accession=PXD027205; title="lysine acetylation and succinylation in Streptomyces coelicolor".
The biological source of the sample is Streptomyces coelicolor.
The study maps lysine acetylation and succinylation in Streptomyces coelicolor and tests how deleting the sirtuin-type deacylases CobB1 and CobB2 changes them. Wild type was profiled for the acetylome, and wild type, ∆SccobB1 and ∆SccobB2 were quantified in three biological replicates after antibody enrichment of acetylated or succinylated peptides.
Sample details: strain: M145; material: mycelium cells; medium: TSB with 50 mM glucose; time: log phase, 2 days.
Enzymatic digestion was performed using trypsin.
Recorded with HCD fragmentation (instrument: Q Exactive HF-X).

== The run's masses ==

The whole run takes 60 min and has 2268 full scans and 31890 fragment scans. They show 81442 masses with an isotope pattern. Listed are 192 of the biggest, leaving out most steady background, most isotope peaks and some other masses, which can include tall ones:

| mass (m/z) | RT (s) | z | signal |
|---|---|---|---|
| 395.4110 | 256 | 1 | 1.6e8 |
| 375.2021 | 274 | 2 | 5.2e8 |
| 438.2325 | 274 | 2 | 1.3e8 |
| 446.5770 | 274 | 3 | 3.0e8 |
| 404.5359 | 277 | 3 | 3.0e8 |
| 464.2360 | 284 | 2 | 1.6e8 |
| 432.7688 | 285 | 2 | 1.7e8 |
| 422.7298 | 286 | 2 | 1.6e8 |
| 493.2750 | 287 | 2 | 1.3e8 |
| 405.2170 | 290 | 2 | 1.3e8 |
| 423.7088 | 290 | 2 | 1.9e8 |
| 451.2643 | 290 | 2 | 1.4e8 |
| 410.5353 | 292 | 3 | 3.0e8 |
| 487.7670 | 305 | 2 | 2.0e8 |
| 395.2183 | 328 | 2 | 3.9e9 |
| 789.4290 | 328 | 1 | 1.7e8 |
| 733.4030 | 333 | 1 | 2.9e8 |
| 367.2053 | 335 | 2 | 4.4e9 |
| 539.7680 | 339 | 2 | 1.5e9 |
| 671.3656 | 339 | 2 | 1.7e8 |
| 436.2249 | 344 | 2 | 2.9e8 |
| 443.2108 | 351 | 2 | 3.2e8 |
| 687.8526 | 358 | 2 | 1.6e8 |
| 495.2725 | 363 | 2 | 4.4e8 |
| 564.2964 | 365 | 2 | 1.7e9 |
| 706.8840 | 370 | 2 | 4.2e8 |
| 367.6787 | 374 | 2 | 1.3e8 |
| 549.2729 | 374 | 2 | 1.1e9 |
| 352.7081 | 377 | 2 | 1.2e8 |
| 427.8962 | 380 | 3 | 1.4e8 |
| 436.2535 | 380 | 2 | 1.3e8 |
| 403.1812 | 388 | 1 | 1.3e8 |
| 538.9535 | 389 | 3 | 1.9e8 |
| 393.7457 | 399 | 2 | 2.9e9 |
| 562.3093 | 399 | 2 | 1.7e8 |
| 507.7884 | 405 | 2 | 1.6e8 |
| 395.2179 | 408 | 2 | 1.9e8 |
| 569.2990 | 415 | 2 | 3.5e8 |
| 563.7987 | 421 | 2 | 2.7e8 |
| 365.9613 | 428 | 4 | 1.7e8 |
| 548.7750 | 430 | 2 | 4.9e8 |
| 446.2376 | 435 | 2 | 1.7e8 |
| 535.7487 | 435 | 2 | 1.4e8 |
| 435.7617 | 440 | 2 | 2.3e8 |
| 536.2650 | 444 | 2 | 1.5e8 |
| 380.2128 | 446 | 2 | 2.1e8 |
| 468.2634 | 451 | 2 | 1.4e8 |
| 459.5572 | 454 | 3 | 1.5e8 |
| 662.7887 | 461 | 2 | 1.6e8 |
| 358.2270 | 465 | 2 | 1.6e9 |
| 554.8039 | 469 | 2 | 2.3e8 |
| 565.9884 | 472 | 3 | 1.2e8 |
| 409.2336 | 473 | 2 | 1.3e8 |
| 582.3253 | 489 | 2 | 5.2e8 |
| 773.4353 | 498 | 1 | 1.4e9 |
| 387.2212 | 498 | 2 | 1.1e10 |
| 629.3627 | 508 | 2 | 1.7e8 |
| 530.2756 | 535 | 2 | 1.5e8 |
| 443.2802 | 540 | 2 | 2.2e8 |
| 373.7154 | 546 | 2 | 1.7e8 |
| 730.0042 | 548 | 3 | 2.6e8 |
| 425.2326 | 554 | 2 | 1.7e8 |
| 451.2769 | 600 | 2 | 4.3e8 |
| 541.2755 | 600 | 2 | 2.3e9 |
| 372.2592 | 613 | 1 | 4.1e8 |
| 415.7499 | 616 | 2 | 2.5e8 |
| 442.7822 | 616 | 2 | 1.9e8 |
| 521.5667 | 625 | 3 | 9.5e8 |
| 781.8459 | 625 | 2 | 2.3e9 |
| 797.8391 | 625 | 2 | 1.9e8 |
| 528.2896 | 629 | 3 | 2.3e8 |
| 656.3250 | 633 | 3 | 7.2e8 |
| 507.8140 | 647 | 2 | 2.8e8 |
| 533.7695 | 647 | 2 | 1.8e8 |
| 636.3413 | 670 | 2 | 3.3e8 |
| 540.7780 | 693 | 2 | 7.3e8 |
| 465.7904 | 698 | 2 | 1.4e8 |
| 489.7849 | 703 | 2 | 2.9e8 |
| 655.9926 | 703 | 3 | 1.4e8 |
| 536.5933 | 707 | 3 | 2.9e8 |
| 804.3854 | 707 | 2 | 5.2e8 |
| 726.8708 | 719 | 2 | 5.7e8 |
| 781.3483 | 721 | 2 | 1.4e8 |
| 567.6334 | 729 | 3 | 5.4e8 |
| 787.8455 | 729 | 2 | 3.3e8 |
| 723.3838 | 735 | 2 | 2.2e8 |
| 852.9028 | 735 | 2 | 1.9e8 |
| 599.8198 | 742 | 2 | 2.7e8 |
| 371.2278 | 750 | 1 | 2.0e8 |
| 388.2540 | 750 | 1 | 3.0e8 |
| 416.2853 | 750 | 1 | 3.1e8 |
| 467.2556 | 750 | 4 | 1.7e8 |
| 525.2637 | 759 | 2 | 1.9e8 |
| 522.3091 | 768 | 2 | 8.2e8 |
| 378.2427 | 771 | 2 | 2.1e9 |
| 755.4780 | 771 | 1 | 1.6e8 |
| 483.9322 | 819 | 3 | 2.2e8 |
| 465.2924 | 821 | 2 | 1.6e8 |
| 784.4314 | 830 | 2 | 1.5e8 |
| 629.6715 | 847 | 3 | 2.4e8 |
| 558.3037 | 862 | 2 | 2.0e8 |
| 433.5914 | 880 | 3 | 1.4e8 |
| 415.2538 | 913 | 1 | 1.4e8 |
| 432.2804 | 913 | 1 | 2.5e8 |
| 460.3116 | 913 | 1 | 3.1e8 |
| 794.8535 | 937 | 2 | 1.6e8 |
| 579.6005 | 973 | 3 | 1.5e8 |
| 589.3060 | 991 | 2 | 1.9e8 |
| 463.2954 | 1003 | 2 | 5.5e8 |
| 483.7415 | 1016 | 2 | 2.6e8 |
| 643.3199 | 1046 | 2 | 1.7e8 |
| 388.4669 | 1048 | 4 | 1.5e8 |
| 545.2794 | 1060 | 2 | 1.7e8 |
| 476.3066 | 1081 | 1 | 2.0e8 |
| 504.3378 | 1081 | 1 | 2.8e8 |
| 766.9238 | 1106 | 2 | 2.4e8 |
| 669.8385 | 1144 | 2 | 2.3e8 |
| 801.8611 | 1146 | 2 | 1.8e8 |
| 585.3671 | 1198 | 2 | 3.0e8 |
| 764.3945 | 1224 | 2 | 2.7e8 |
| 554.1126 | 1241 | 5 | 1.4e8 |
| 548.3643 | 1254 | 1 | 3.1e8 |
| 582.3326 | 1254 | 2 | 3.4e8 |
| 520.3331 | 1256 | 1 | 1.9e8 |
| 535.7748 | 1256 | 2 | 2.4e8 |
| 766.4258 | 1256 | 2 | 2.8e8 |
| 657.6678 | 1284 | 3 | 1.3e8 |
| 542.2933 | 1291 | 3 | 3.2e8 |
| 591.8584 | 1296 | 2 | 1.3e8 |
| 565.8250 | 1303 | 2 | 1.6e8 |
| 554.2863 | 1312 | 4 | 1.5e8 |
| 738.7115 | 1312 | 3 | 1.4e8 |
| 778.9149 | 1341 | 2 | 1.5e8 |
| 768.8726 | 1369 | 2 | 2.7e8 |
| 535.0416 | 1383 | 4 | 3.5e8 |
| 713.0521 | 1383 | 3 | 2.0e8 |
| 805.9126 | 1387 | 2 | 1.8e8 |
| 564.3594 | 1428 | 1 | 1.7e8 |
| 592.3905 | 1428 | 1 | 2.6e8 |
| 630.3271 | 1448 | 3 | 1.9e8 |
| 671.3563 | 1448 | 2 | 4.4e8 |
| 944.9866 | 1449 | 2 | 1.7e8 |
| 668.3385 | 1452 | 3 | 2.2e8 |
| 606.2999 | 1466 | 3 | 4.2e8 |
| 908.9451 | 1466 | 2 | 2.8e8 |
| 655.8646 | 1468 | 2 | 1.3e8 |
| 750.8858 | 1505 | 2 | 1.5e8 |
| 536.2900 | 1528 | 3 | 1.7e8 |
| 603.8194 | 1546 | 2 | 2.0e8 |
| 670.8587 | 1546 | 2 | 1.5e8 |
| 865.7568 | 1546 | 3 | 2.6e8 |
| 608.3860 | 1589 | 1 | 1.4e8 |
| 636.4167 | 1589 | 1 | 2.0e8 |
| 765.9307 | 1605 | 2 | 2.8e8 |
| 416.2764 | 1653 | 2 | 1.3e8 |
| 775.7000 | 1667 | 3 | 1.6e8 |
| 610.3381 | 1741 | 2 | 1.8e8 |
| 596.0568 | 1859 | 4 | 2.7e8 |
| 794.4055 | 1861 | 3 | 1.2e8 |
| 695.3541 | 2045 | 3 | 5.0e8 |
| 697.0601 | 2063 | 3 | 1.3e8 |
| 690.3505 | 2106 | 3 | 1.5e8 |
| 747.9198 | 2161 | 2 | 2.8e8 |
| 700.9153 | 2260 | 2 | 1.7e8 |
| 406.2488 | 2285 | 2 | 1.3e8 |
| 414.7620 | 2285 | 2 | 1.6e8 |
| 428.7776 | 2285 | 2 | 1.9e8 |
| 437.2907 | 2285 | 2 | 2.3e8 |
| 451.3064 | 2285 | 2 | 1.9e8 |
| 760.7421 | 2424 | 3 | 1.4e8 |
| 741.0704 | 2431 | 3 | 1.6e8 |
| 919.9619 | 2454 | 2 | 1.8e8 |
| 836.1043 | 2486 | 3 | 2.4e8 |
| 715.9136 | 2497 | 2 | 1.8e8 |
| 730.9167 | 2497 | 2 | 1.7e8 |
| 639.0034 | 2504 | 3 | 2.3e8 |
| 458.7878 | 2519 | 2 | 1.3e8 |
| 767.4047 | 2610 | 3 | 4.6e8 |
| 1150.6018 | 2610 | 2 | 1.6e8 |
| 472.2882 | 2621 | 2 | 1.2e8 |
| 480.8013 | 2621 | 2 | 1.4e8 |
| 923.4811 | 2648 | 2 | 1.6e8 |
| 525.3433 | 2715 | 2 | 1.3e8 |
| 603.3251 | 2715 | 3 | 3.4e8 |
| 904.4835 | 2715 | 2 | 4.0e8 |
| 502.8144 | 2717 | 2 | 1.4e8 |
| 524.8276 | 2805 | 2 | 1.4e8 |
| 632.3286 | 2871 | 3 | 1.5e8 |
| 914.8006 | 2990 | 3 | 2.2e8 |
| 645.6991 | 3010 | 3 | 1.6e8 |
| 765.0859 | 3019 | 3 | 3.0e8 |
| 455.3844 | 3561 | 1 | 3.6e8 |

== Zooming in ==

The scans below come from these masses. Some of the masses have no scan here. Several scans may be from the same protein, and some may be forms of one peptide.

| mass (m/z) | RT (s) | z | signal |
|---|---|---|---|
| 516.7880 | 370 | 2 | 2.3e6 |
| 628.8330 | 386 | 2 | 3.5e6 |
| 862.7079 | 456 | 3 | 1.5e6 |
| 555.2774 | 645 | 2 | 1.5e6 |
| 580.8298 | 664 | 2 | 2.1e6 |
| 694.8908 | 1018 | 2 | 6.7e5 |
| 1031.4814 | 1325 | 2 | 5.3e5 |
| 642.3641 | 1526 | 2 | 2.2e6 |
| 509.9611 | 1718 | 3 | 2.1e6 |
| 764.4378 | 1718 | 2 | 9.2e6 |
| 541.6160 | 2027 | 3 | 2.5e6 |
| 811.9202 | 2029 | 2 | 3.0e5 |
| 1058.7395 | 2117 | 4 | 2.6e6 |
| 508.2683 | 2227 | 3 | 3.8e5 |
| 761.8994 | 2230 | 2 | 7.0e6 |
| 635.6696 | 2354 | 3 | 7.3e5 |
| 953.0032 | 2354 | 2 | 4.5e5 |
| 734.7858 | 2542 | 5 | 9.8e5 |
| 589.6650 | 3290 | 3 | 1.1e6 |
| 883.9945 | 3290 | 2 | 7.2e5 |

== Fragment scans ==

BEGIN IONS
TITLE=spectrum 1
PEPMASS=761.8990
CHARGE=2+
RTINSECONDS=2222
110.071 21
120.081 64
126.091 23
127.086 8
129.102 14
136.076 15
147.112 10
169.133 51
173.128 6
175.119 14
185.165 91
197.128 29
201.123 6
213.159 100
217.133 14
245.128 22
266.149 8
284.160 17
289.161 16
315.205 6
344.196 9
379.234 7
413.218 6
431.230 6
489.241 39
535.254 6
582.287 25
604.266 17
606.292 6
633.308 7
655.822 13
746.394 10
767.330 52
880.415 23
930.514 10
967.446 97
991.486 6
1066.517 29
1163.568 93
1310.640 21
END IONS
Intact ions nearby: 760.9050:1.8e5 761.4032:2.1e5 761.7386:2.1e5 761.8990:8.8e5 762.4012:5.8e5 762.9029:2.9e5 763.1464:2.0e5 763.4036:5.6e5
Peak labels: 120.081 -> imm(F) | 136.076 -> imm(Y) | 169.133 -> internal-PV-CO | 173.128 -> internal-SI-CO | 175.119 -> y1 | 185.165 -> a2 | 197.128 -> internal-PV | 201.123 -> internal-SI | 213.159 -> b2 | 217.133 -> internal-FP-CO | 245.128 -> internal-FP | 266.149 -> internal-PVS-H2O | 284.160 -> internal-PVS | 289.161 -> y2 | 344.196 -> internal-VFP | 431.230 -> internal-FPVS | 489.241 -> y4 | 582.287 -> y10²⁺ | 604.266 -> y5 | 655.822 -> y11²⁺ | 767.330 -> y6 | 880.415 -> y7 | 967.446 -> y8 | 1066.517 -> y9 | 1163.568 -> y10 | 1310.640 -> y11
Call: IVFPVSIYDAENR
Confidence: 0.99
Next best: -
Protein: TerD domain-containing protein (SCO2368, Q9KY22)

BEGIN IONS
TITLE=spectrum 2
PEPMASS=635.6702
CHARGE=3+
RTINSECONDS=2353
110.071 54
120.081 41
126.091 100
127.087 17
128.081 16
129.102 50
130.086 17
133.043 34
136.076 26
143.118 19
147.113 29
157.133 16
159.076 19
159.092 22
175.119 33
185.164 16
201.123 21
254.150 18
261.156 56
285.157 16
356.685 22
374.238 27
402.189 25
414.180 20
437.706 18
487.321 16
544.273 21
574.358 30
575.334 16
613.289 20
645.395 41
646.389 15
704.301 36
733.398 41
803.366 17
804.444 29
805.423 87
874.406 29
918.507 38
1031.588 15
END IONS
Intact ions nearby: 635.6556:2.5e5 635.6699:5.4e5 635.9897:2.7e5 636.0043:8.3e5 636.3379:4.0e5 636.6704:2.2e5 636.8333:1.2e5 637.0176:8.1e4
Peak labels: 126.091 -> imm(K(ac)-NH3) | 129.102 -> y1-H2O | 130.086 -> y1-NH3 | 133.043 -> imm(C(cam)) | 143.118 -> imm(K(ac)) | 147.113 -> y1 | 159.076 -> internal-AS | 201.123 -> internal-SL | 261.156 -> y2 | 285.157 -> internal-K(ac)N | 374.238 -> y3 | 402.189 -> b7²⁺ | 437.706 -> b8²⁺ | 487.321 -> y4 | 544.273 -> b5 | 574.358 -> y5 | 645.395 -> y6 | 704.301 -> b6 | 803.366 -> b7 | 805.423 -> y7 | 874.406 -> b8 | 918.507 -> y8 | 1031.588 -> y9
Call: TSK(ac)NAC(cam)VALLC(cam)ASLLNK
Confidence: 0.98
Next best: -
Protein: UDP-N-acetylglucosamine 1-carboxyvinyltransferase (murA2, Q8CJP9)

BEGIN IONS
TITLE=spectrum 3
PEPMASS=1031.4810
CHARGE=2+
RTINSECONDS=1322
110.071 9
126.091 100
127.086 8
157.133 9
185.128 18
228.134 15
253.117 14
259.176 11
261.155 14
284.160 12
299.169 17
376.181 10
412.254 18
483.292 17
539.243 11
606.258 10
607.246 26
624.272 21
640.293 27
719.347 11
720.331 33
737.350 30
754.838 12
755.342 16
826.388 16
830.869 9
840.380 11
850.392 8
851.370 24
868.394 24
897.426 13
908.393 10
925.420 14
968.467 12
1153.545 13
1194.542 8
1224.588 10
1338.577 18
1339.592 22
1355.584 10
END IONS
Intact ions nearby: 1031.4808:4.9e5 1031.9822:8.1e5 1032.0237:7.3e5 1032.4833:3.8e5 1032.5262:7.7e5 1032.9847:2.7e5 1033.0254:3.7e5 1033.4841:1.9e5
Peak labels: nothing assigned
Call: none found

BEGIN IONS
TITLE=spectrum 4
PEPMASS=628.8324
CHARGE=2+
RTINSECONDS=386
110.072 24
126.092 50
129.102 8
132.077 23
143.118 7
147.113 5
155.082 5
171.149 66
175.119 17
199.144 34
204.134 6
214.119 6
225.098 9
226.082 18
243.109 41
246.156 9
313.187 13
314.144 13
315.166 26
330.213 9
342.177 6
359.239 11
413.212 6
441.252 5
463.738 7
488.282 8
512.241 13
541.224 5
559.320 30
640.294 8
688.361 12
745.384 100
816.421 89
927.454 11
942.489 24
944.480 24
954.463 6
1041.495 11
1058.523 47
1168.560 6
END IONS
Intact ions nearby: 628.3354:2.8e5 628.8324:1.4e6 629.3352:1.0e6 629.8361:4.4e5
Peak labels: 171.149 -> a2 | 175.119 -> y1 | 199.144 -> b2 | 214.119 -> internal-VN | 243.109 -> internal-NQ | 246.156 -> y2 | 313.187 -> b3 | 314.144 -> internal-NQA | 342.177 -> internal-VNQ | 359.239 -> y3 | 413.212 -> internal-VNQA | 463.738 -> y9-H2O²⁺ | 488.282 -> y4 | 559.320 -> y5 | 688.361 -> y6 | 745.384 -> y7 | 816.421 -> y8 | 927.454 -> y9-NH3 | 944.480 -> y9 | 1041.495 -> y10-NH3 | 1058.523 -> y10
Call: VVNQAGEAEIAR
Confidence: 0.99
Next best: -
Protein: TerD domain-containing protein (SCO2368, Q9KY22)

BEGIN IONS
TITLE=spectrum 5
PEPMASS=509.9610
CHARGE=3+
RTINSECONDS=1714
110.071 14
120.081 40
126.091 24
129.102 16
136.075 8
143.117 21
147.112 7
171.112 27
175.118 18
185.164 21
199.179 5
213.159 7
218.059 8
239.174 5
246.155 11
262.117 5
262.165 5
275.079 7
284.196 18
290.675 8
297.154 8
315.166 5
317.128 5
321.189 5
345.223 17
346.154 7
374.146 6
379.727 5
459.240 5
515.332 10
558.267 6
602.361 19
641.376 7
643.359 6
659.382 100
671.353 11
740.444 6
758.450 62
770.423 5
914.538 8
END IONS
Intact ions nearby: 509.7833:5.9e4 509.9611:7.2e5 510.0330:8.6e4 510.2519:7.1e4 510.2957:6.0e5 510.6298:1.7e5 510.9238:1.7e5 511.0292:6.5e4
Peak labels: 126.091 -> imm(K(ac)-NH3) | 143.117 -> a2 | 171.112 -> b2 | 175.118 -> y1 | 218.059 -> internal-GC(cam) | 246.155 -> y2 | 275.079 -> internal-GC(cam)G | 284.196 -> b3 | 297.154 -> internal-GSK(ac)-H2O | 315.166 -> internal-GSK(ac) | 317.128 -> internal-C(cam)GV | 321.189 -> y6-H2O²⁺ | 345.223 -> y3 | 374.146 -> internal-GC(cam)GV | 379.727 -> y7²⁺ | 515.332 -> y4 | 602.361 -> y5 | 641.376 -> y6-H2O | 643.359 -> a7 | 659.382 -> y6 | 671.353 -> b7 | 740.444 -> y7-H2O | 758.450 -> y7 | 770.423 -> b8 | 914.538 -> y9
Call: VALLGC(cam)GVVGSK(ac)VAR
Confidence: 0.99
Next best: -
Protein: Homoserine dehydrogenase (thrA, Q9ADB4)

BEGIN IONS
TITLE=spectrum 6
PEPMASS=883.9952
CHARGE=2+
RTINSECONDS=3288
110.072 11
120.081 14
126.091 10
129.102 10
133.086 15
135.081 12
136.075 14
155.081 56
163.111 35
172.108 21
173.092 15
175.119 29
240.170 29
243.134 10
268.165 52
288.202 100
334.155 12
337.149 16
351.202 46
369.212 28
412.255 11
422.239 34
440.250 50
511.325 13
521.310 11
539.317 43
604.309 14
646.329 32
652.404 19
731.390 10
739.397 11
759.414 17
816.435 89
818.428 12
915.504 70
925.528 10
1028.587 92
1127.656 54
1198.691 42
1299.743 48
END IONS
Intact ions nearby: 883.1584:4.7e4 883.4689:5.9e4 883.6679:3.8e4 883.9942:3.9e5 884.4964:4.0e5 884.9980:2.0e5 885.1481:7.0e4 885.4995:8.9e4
Peak labels: 155.081 -> internal-PG | 173.092 -> a2 | 175.119 -> y1 | 268.165 -> internal-PGL | 288.202 -> y2 | 337.149 -> b4-H2O | 369.212 -> internal-PGLT | 440.250 -> internal-PGLTA | 539.317 -> internal-PGLTAV | 646.329 -> y5 | 739.397 -> b8 | 759.414 -> y6 | 816.435 -> y7 | 915.504 -> y8 | 1028.587 -> y9 | 1127.656 -> y10 | 1198.691 -> y11 | 1299.743 -> y12
Call: EAPGLTAVIVGLGWDIR
Confidence: 0.99
Next best: -
Protein: TerD domain-containing protein (SCO2368, Q9KY22)

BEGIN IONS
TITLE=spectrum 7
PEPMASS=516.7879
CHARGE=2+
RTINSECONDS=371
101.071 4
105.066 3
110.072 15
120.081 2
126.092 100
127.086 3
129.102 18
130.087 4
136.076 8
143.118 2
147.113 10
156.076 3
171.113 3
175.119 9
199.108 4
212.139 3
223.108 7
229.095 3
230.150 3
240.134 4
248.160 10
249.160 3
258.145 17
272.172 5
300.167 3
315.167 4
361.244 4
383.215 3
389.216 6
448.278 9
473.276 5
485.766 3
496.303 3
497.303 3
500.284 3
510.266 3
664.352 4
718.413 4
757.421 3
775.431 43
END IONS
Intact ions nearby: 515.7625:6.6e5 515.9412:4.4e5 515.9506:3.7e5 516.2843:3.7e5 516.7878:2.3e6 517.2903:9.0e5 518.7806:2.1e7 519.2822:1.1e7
Peak labels: 126.092 -> imm(K(ac)-NH3) | 129.102 -> y1-H2O | 130.087 -> y1-NH3 | 143.118 -> imm(K(ac)) | 147.113 -> y1 | 229.095 -> internal-GGN | 230.150 -> a2 | 240.134 -> b2-H2O | 248.160 -> y2 | 258.145 -> b2 | 315.167 -> b3 | 361.244 -> y3 | 448.278 -> y4 | 473.276 -> y9²⁺ | 718.413 -> y7 | 757.421 -> y8-H2O | 775.431 -> y8
Call: SK(ac)GGNVSLTK
Confidence: 0.99
Next best: -
Protein: TerD domain-containing protein (SCO2368, Q9KY22)

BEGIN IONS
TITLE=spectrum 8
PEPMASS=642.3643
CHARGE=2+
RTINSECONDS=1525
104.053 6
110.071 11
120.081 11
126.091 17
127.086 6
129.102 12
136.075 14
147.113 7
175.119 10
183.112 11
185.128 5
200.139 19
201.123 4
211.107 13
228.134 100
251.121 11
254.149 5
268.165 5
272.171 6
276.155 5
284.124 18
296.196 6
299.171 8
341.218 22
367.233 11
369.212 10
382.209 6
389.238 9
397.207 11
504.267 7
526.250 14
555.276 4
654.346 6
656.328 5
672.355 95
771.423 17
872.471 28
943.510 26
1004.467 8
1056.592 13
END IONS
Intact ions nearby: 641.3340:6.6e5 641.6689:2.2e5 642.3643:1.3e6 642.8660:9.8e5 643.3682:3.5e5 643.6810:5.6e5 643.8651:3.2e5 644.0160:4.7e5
Peak labels: 129.102 -> y1-H2O | 147.113 -> y1 | 183.112 -> internal-TV-H2O | 185.128 -> internal-LA | 200.139 -> a2 | 201.123 -> internal-TV | 211.107 -> b2-NH3 | 228.134 -> b2 | 268.165 -> internal-VPA | 276.155 -> y2 | 284.124 -> internal-PAD | 299.171 -> internal-NLA | 341.218 -> b3 | 369.212 -> internal-ATVP | 389.238 -> y3 | 397.207 -> internal-PADI | 504.267 -> y4 | 526.250 -> internal-PADIE | 654.346 -> y6-H2O | 672.355 -> y6 | 771.423 -> y7 | 872.471 -> y8 | 943.510 -> y9 | 1056.592 -> y10
Call: INLATVPADIEK
Confidence: 0.99
Next best: -
Protein: TerD domain-containing protein (SCO2368, Q9KY22)

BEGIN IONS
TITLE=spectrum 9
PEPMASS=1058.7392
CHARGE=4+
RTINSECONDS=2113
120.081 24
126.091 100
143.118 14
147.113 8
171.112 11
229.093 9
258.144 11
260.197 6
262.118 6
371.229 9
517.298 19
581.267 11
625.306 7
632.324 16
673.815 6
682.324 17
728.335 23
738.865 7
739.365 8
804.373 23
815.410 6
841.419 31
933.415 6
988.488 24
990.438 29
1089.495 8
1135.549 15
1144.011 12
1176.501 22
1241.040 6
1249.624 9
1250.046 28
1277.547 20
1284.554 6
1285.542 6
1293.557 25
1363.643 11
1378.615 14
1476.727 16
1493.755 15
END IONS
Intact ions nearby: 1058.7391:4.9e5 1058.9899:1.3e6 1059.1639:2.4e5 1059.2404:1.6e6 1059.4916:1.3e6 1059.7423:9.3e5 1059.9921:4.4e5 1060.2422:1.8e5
Peak labels: 120.081 -> imm(F) | 126.091 -> imm(K(ac)-NH3) | 143.118 -> a2 | 147.113 -> y1 | 171.112 -> b2 | 229.093 -> internal-NN | 258.144 -> b3 | 260.197 -> y2 | 262.118 -> internal-FN | 371.229 -> y3-NH3 | 517.298 -> y4 | 581.267 -> b6 | 625.306 -> b11²⁺ | 632.324 -> y5 | 673.815 -> b12-NH3²⁺ | 682.324 -> b12²⁺ | 728.335 -> b7 | 738.865 -> b13²⁺ | 739.365 -> b13²⁺ isotope | 804.373 -> y7 | 815.410 -> b14-NH3²⁺ | 841.419 -> b8 | 933.415 -> y8 | 988.488 -> b9 | 990.438 -> y9 | 1135.549 -> b10 | 1144.011 -> y22²⁺ | 1176.501 -> y11 | 1241.040 -> y24-H2O²⁺ | 1250.046 -> y24²⁺ | 1277.547 -> y12 | 1284.554 -> y25-H2O²⁺ | 1293.557 -> y25²⁺ | 1363.643 -> b12 | 1378.615 -> y26²⁺ | 1476.727 -> b13
Call: VASDAHFIFFNNLK(ac)SPDGSVEHTGDNITGEGEGDDEQIK
Confidence: 0.99
Next best: -
Protein: TerD domain-containing protein (SCO2368, Q9KY22)

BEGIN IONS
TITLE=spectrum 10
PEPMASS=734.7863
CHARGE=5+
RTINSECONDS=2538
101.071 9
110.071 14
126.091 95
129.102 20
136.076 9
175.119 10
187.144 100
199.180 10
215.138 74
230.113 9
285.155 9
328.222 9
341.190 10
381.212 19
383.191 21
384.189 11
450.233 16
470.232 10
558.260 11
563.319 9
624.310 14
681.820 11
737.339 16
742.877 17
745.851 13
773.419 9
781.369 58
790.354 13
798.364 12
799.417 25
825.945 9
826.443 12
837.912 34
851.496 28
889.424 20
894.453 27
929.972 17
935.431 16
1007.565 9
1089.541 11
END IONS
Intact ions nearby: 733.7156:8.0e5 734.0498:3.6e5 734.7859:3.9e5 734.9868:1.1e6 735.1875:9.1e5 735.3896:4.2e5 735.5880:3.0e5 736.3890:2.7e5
Peak labels: 101.071 -> imm(Q) | 110.071 -> imm(H) | 126.091 -> imm(K(ac)-NH3) | 129.102 -> y1-H2O | 187.144 -> a2 | 215.138 -> b2 | 285.155 -> internal-NK(ac) | 328.222 -> b3 | 341.190 -> y3 | 470.232 -> y4 | 624.310 -> y13²⁺ | 681.820 -> y14²⁺ | 737.339 -> y15-NH3²⁺ | 745.851 -> y15²⁺ | 781.369 -> y16²⁺ | 837.912 -> y17²⁺ | 894.453 -> y18²⁺ | 929.972 -> y19²⁺ | 935.431 -> y9
Call: TLITTAFAHGASVVSANK(ac)ALIAQDGAALHAAADEHGK
Confidence: 0.90
Next best: -
Protein: Homoserine dehydrogenase (thrA, Q9ADB4)

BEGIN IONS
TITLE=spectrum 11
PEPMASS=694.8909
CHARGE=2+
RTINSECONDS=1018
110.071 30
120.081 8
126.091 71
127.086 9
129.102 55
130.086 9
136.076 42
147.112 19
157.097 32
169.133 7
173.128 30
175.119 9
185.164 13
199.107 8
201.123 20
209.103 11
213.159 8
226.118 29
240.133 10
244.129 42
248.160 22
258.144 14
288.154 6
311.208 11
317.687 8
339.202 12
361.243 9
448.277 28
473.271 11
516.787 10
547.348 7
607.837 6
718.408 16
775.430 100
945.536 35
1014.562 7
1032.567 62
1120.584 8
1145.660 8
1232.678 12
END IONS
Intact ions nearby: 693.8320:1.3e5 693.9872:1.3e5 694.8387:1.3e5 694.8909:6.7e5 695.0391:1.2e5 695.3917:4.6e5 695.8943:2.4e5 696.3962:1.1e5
Compared with scan 7, this peptide measures about 356.21 Da heavier. The peaks in common include that scan's y1, y2, y3, y4, y7, y8 and y9²⁺.
Peak labels: 126.091 -> imm(K(ac)-NH3) | 129.102 -> a2 | 130.086 -> y1-NH3 | 147.112 -> y1 | 157.097 -> b2 | 173.128 -> internal-SL-CO | 201.123 -> internal-SL | 226.118 -> b3-H2O | 240.133 -> internal-SK(ac)-H2O | 244.129 -> b3 | 248.160 -> y2 | 258.144 -> internal-SK(ac) | 288.154 -> internal-SLS | 339.202 -> b4-H2O | 361.243 -> y3 | 448.277 -> y4 | 473.271 -> y9²⁺ | 516.787 -> y10²⁺ | 547.348 -> y5 | 607.837 -> y12-H2O²⁺ | 718.408 -> y7 | 775.430 -> y8 | 945.536 -> y9 | 1014.562 -> y10-H2O | 1032.567 -> y10 | 1145.660 -> y11 | 1232.678 -> y12
Call: GVSLSK(ac)GGNVSLTK
Confidence: 0.99
Next best: -
Protein: TerD domain-containing protein (SCO2368, Q9KY22)

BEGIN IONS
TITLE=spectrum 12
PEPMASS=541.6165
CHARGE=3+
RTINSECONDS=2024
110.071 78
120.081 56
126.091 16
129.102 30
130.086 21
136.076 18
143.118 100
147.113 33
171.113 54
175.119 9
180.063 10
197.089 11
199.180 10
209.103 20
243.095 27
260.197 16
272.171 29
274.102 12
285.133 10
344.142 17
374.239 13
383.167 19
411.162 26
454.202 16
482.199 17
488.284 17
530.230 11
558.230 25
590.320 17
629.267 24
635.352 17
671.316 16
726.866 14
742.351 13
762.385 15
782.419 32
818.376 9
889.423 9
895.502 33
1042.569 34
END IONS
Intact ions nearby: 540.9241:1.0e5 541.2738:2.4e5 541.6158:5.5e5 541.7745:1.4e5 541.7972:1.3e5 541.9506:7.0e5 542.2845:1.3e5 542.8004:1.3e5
Relative to scan 9, this peptide measures about 2609.10 Da lighter. Recurring here: scan 9's b2, y1 and y2.
Peak labels: 110.071 -> imm(H) | 120.081 -> imm(F) | 129.102 -> y1-H2O | 130.086 -> y1-NH3 | 143.118 -> a2 | 147.113 -> y1 | 171.113 -> b2 | 209.103 -> internal-AH | 260.197 -> y2 | 274.102 -> internal-ASD | 285.133 -> internal-HF | 374.239 -> y3 | 411.162 -> internal-SDAH | 488.284 -> y4 | 590.320 -> y9²⁺ | 635.352 -> y5 | 726.866 -> y12²⁺ | 762.385 -> y13²⁺ | 782.419 -> y6 | 895.502 -> y7 | 1042.569 -> y8
Call: VASDAHFIFFNNLK
Confidence: 0.99
Next best: -
Protein: TerD domain-containing protein (SCO2368, Q9KY22)

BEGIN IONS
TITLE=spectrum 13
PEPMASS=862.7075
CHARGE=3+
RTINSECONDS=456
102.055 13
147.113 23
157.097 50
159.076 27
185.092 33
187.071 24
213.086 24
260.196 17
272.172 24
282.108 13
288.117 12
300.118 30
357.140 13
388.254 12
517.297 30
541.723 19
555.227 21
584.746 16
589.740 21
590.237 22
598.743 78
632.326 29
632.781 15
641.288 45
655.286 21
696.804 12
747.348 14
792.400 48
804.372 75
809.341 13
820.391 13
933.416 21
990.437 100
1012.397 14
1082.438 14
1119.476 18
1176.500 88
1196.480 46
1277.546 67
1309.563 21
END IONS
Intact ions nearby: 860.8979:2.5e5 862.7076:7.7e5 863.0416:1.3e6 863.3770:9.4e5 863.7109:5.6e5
Relative to scan 9, this peptide measures about 1645.83 Da lighter. Recurring here: scan 9's y2, y4, y5, y7, y8, y9, y11 and y12.
Peak labels: 102.055 -> imm(E) | 147.113 -> y1 | 157.097 -> a2 | 159.076 -> internal-TG | 185.092 -> b2 | 187.071 -> internal-GE | 213.086 -> internal-PD | 260.196 -> y2 | 282.108 -> b3-H2O | 288.117 -> internal-TGE | 300.118 -> b3 | 357.140 -> b4 | 388.254 -> y3 | 517.297 -> y4 | 541.723 -> b11²⁺ | 589.740 -> b12-H2O²⁺ | 590.237 -> b12-H2O²⁺ isotope | 598.743 -> b12²⁺ | 632.326 -> y5 | 655.286 -> b13²⁺ | 696.804 -> b14-H2O²⁺ | 747.348 -> y6 | 804.372 -> y7 | 809.341 -> b8 | 933.416 -> y8 | 990.437 -> y9 | 1082.438 -> b11 | 1119.476 -> y10 | 1176.500 -> y11 | 1196.480 -> b12 | 1277.546 -> y12 | 1309.563 -> b13
Call: SPDGSVEHTGDNITGEGEGDDEQIK
Confidence: 0.99
Next best: -
Protein: TerD domain-containing protein (SCO2368, Q9KY22)

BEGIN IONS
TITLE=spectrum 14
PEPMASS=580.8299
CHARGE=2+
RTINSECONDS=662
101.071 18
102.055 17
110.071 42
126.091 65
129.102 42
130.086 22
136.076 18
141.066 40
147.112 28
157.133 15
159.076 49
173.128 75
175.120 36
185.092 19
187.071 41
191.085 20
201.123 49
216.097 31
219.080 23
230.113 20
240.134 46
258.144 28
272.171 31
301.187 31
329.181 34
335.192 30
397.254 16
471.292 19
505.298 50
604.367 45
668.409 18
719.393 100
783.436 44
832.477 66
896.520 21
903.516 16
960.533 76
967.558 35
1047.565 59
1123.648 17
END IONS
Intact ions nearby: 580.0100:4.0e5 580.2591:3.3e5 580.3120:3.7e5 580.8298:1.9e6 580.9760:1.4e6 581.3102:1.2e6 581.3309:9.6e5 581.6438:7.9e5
Peak labels: 126.091 -> imm(K(ac)-NH3) | 129.102 -> y1-H2O | 130.086 -> y1-NH3 | 147.112 -> y1 | 173.128 -> a2 | 201.123 -> b2 | 216.097 -> internal-SGA | 240.134 -> b3-H2O | 258.144 -> b3 | 301.187 -> a4 | 329.181 -> b4 | 335.192 -> y3 | 505.298 -> y4 | 604.367 -> y5 | 719.393 -> y6 | 832.477 -> y7 | 903.516 -> y8 | 960.533 -> y9 | 1047.565 -> y10
Call: LSGAIDVK(ac)TSK
Confidence: 0.99
Next best: -
Protein: UDP-N-acetylglucosamine 1-carboxyvinyltransferase (murA2, Q8CJP9)

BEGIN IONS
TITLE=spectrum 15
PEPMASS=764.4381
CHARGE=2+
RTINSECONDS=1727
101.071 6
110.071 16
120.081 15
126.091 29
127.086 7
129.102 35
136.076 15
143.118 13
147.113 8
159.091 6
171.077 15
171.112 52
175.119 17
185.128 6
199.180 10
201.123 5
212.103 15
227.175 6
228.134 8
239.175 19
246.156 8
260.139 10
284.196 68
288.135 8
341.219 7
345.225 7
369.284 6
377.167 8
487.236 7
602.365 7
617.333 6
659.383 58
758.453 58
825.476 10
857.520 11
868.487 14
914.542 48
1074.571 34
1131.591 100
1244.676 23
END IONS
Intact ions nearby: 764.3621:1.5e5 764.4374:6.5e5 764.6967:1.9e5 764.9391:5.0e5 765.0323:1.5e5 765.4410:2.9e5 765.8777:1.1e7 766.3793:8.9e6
The same neutral mass as scan 5, at another charge and at about the same time. Recurring here: that scan's b3, y1, y2, y3, y5, y6, y7 and y9.
Peak labels: 126.091 -> imm(K(ac)-NH3) | 143.118 -> a2 | 171.112 -> b2 | 175.119 -> y1 | 185.128 -> internal-AL | 199.180 -> internal-LL-CO | 227.175 -> internal-LL | 246.156 -> y2 | 284.196 -> b3 | 341.219 -> internal-K(ac)VA | 345.225 -> y3 | 602.365 -> y5 | 659.383 -> y6 | 758.453 -> y7 | 857.520 -> y8 | 914.542 -> y9 | 1074.571 -> y10 | 1131.591 -> y11 | 1244.676 -> y12
Call: VALLGC(cam)GVVGSK(ac)VAR
Confidence: 0.99
Next best: -
Protein: Homoserine dehydrogenase (thrA, Q9ADB4)

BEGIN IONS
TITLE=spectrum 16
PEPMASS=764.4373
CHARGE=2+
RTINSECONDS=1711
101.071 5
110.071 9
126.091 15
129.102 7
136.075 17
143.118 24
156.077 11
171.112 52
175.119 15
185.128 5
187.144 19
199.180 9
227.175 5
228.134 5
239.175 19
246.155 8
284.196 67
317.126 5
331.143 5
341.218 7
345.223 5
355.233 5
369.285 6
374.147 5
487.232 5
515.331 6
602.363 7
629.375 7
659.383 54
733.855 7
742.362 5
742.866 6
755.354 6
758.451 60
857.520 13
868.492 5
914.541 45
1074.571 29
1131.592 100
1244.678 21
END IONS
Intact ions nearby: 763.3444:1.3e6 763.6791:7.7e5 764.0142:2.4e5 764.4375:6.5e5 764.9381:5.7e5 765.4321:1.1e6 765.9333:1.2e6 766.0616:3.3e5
Same neutral mass as scan 5, at another charge and at about the same time. Shared peaks include that scan's y1, y2, y3, y4, y5, y6, y7 and y9.
Peak labels: 126.091 -> imm(K(ac)-NH3) | 143.118 -> a2 | 171.112 -> b2 | 175.119 -> y1 | 185.128 -> internal-AL | 199.180 -> internal-LL-CO | 227.175 -> internal-LL | 246.155 -> y2 | 284.196 -> b3 | 317.126 -> internal-C(cam)GV | 331.143 -> internal-LGC(cam) | 341.218 -> internal-K(ac)VA | 345.223 -> y3 | 355.233 -> internal-ALLG | 374.147 -> internal-GC(cam)GV | 515.331 -> y4 | 602.363 -> y5 | 659.383 -> y6 | 758.451 -> y7 | 857.520 -> y8 | 914.541 -> y9 | 1074.571 -> y10 | 1131.592 -> y11 | 1244.678 -> y12
Call: VALLGC(cam)GVVGSK(ac)VAR
Confidence: 0.99
Next best: -
Protein: Homoserine dehydrogenase (thrA, Q9ADB4)

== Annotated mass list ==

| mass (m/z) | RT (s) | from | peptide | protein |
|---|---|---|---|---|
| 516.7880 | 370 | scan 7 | SK(ac)GGNVSLTK | TerD domain-containing protein (Q9KY22) |
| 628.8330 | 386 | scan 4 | VVNQAGEAEIAR | TerD domain-containing protein (Q9KY22) |
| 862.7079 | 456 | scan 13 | SPDGSVEHTGDNITGEGEGDDEQIK | TerD domain-containing protein (Q9KY22) |
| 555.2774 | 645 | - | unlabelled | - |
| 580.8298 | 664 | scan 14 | LSGAIDVK(ac)TSK | murA2 |
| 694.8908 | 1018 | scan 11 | GVSLSK(ac)GGNVSLTK | TerD domain-containing protein (Q9KY22) |
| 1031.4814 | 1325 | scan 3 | unlabelled | - |
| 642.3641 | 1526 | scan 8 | INLATVPADIEK | TerD domain-containing protein (Q9KY22) |
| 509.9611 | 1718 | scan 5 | VALLGC(cam)GVVGSK(ac)VAR | thrA |
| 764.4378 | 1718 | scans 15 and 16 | VALLGC(cam)GVVGSK(ac)VAR | thrA |
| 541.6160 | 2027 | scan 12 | VASDAHFIFFNNLK | TerD domain-containing protein (Q9KY22) |
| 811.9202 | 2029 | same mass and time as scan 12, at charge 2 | VASDAHFIFFNNLK | TerD domain-containing protein (Q9KY22) |
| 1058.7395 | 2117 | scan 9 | VASDAHFIFFNNLK(ac)SPDGSVEHTGDNITGEGEGDDEQIK | TerD domain-containing protein (Q9KY22) |
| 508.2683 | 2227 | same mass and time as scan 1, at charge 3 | IVFPVSIYDAENR | TerD domain-containing protein (Q9KY22) |
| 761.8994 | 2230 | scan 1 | IVFPVSIYDAENR | TerD domain-containing protein (Q9KY22) |
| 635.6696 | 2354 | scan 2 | TSK(ac)NAC(cam)VALLC(cam)ASLLNK | murA2 |
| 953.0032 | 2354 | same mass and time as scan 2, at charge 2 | TSK(ac)NAC(cam)VALLC(cam)ASLLNK | murA2 |
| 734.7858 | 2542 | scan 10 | TLITTAFAHGASVVSANK(ac)ALIAQDGAALHAAADEHGK | thrA |
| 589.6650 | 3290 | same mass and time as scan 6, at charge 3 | EAPGLTAVIVGLGWDIR | TerD domain-containing protein (Q9KY22) |
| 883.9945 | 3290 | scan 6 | EAPGLTAVIVGLGWDIR | TerD domain-containing protein (Q9KY22) |

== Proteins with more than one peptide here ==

- Scans 1, 4, 6, 7, 8, 9, 11, 12 and 13: 9 peptides of TerD domain-containing protein (SCO2368, Q9KY22). These scans cover residues 2-32, 54-117 and 131-142 of its 191 residues.
- Scans 2 and 14: 2 peptides of UDP-N-acetylglucosamine 1-carboxyvinyltransferase (murA2, Q8CJP9). These scans cover residues 83-107 of its 509 residues.
- Scans 5, 10, 15 and 16: 2 peptides of Homoserine dehydrogenase (thrA, Q9ADB4). These scans cover residues 8-22 and 89-125 of its 429 residues.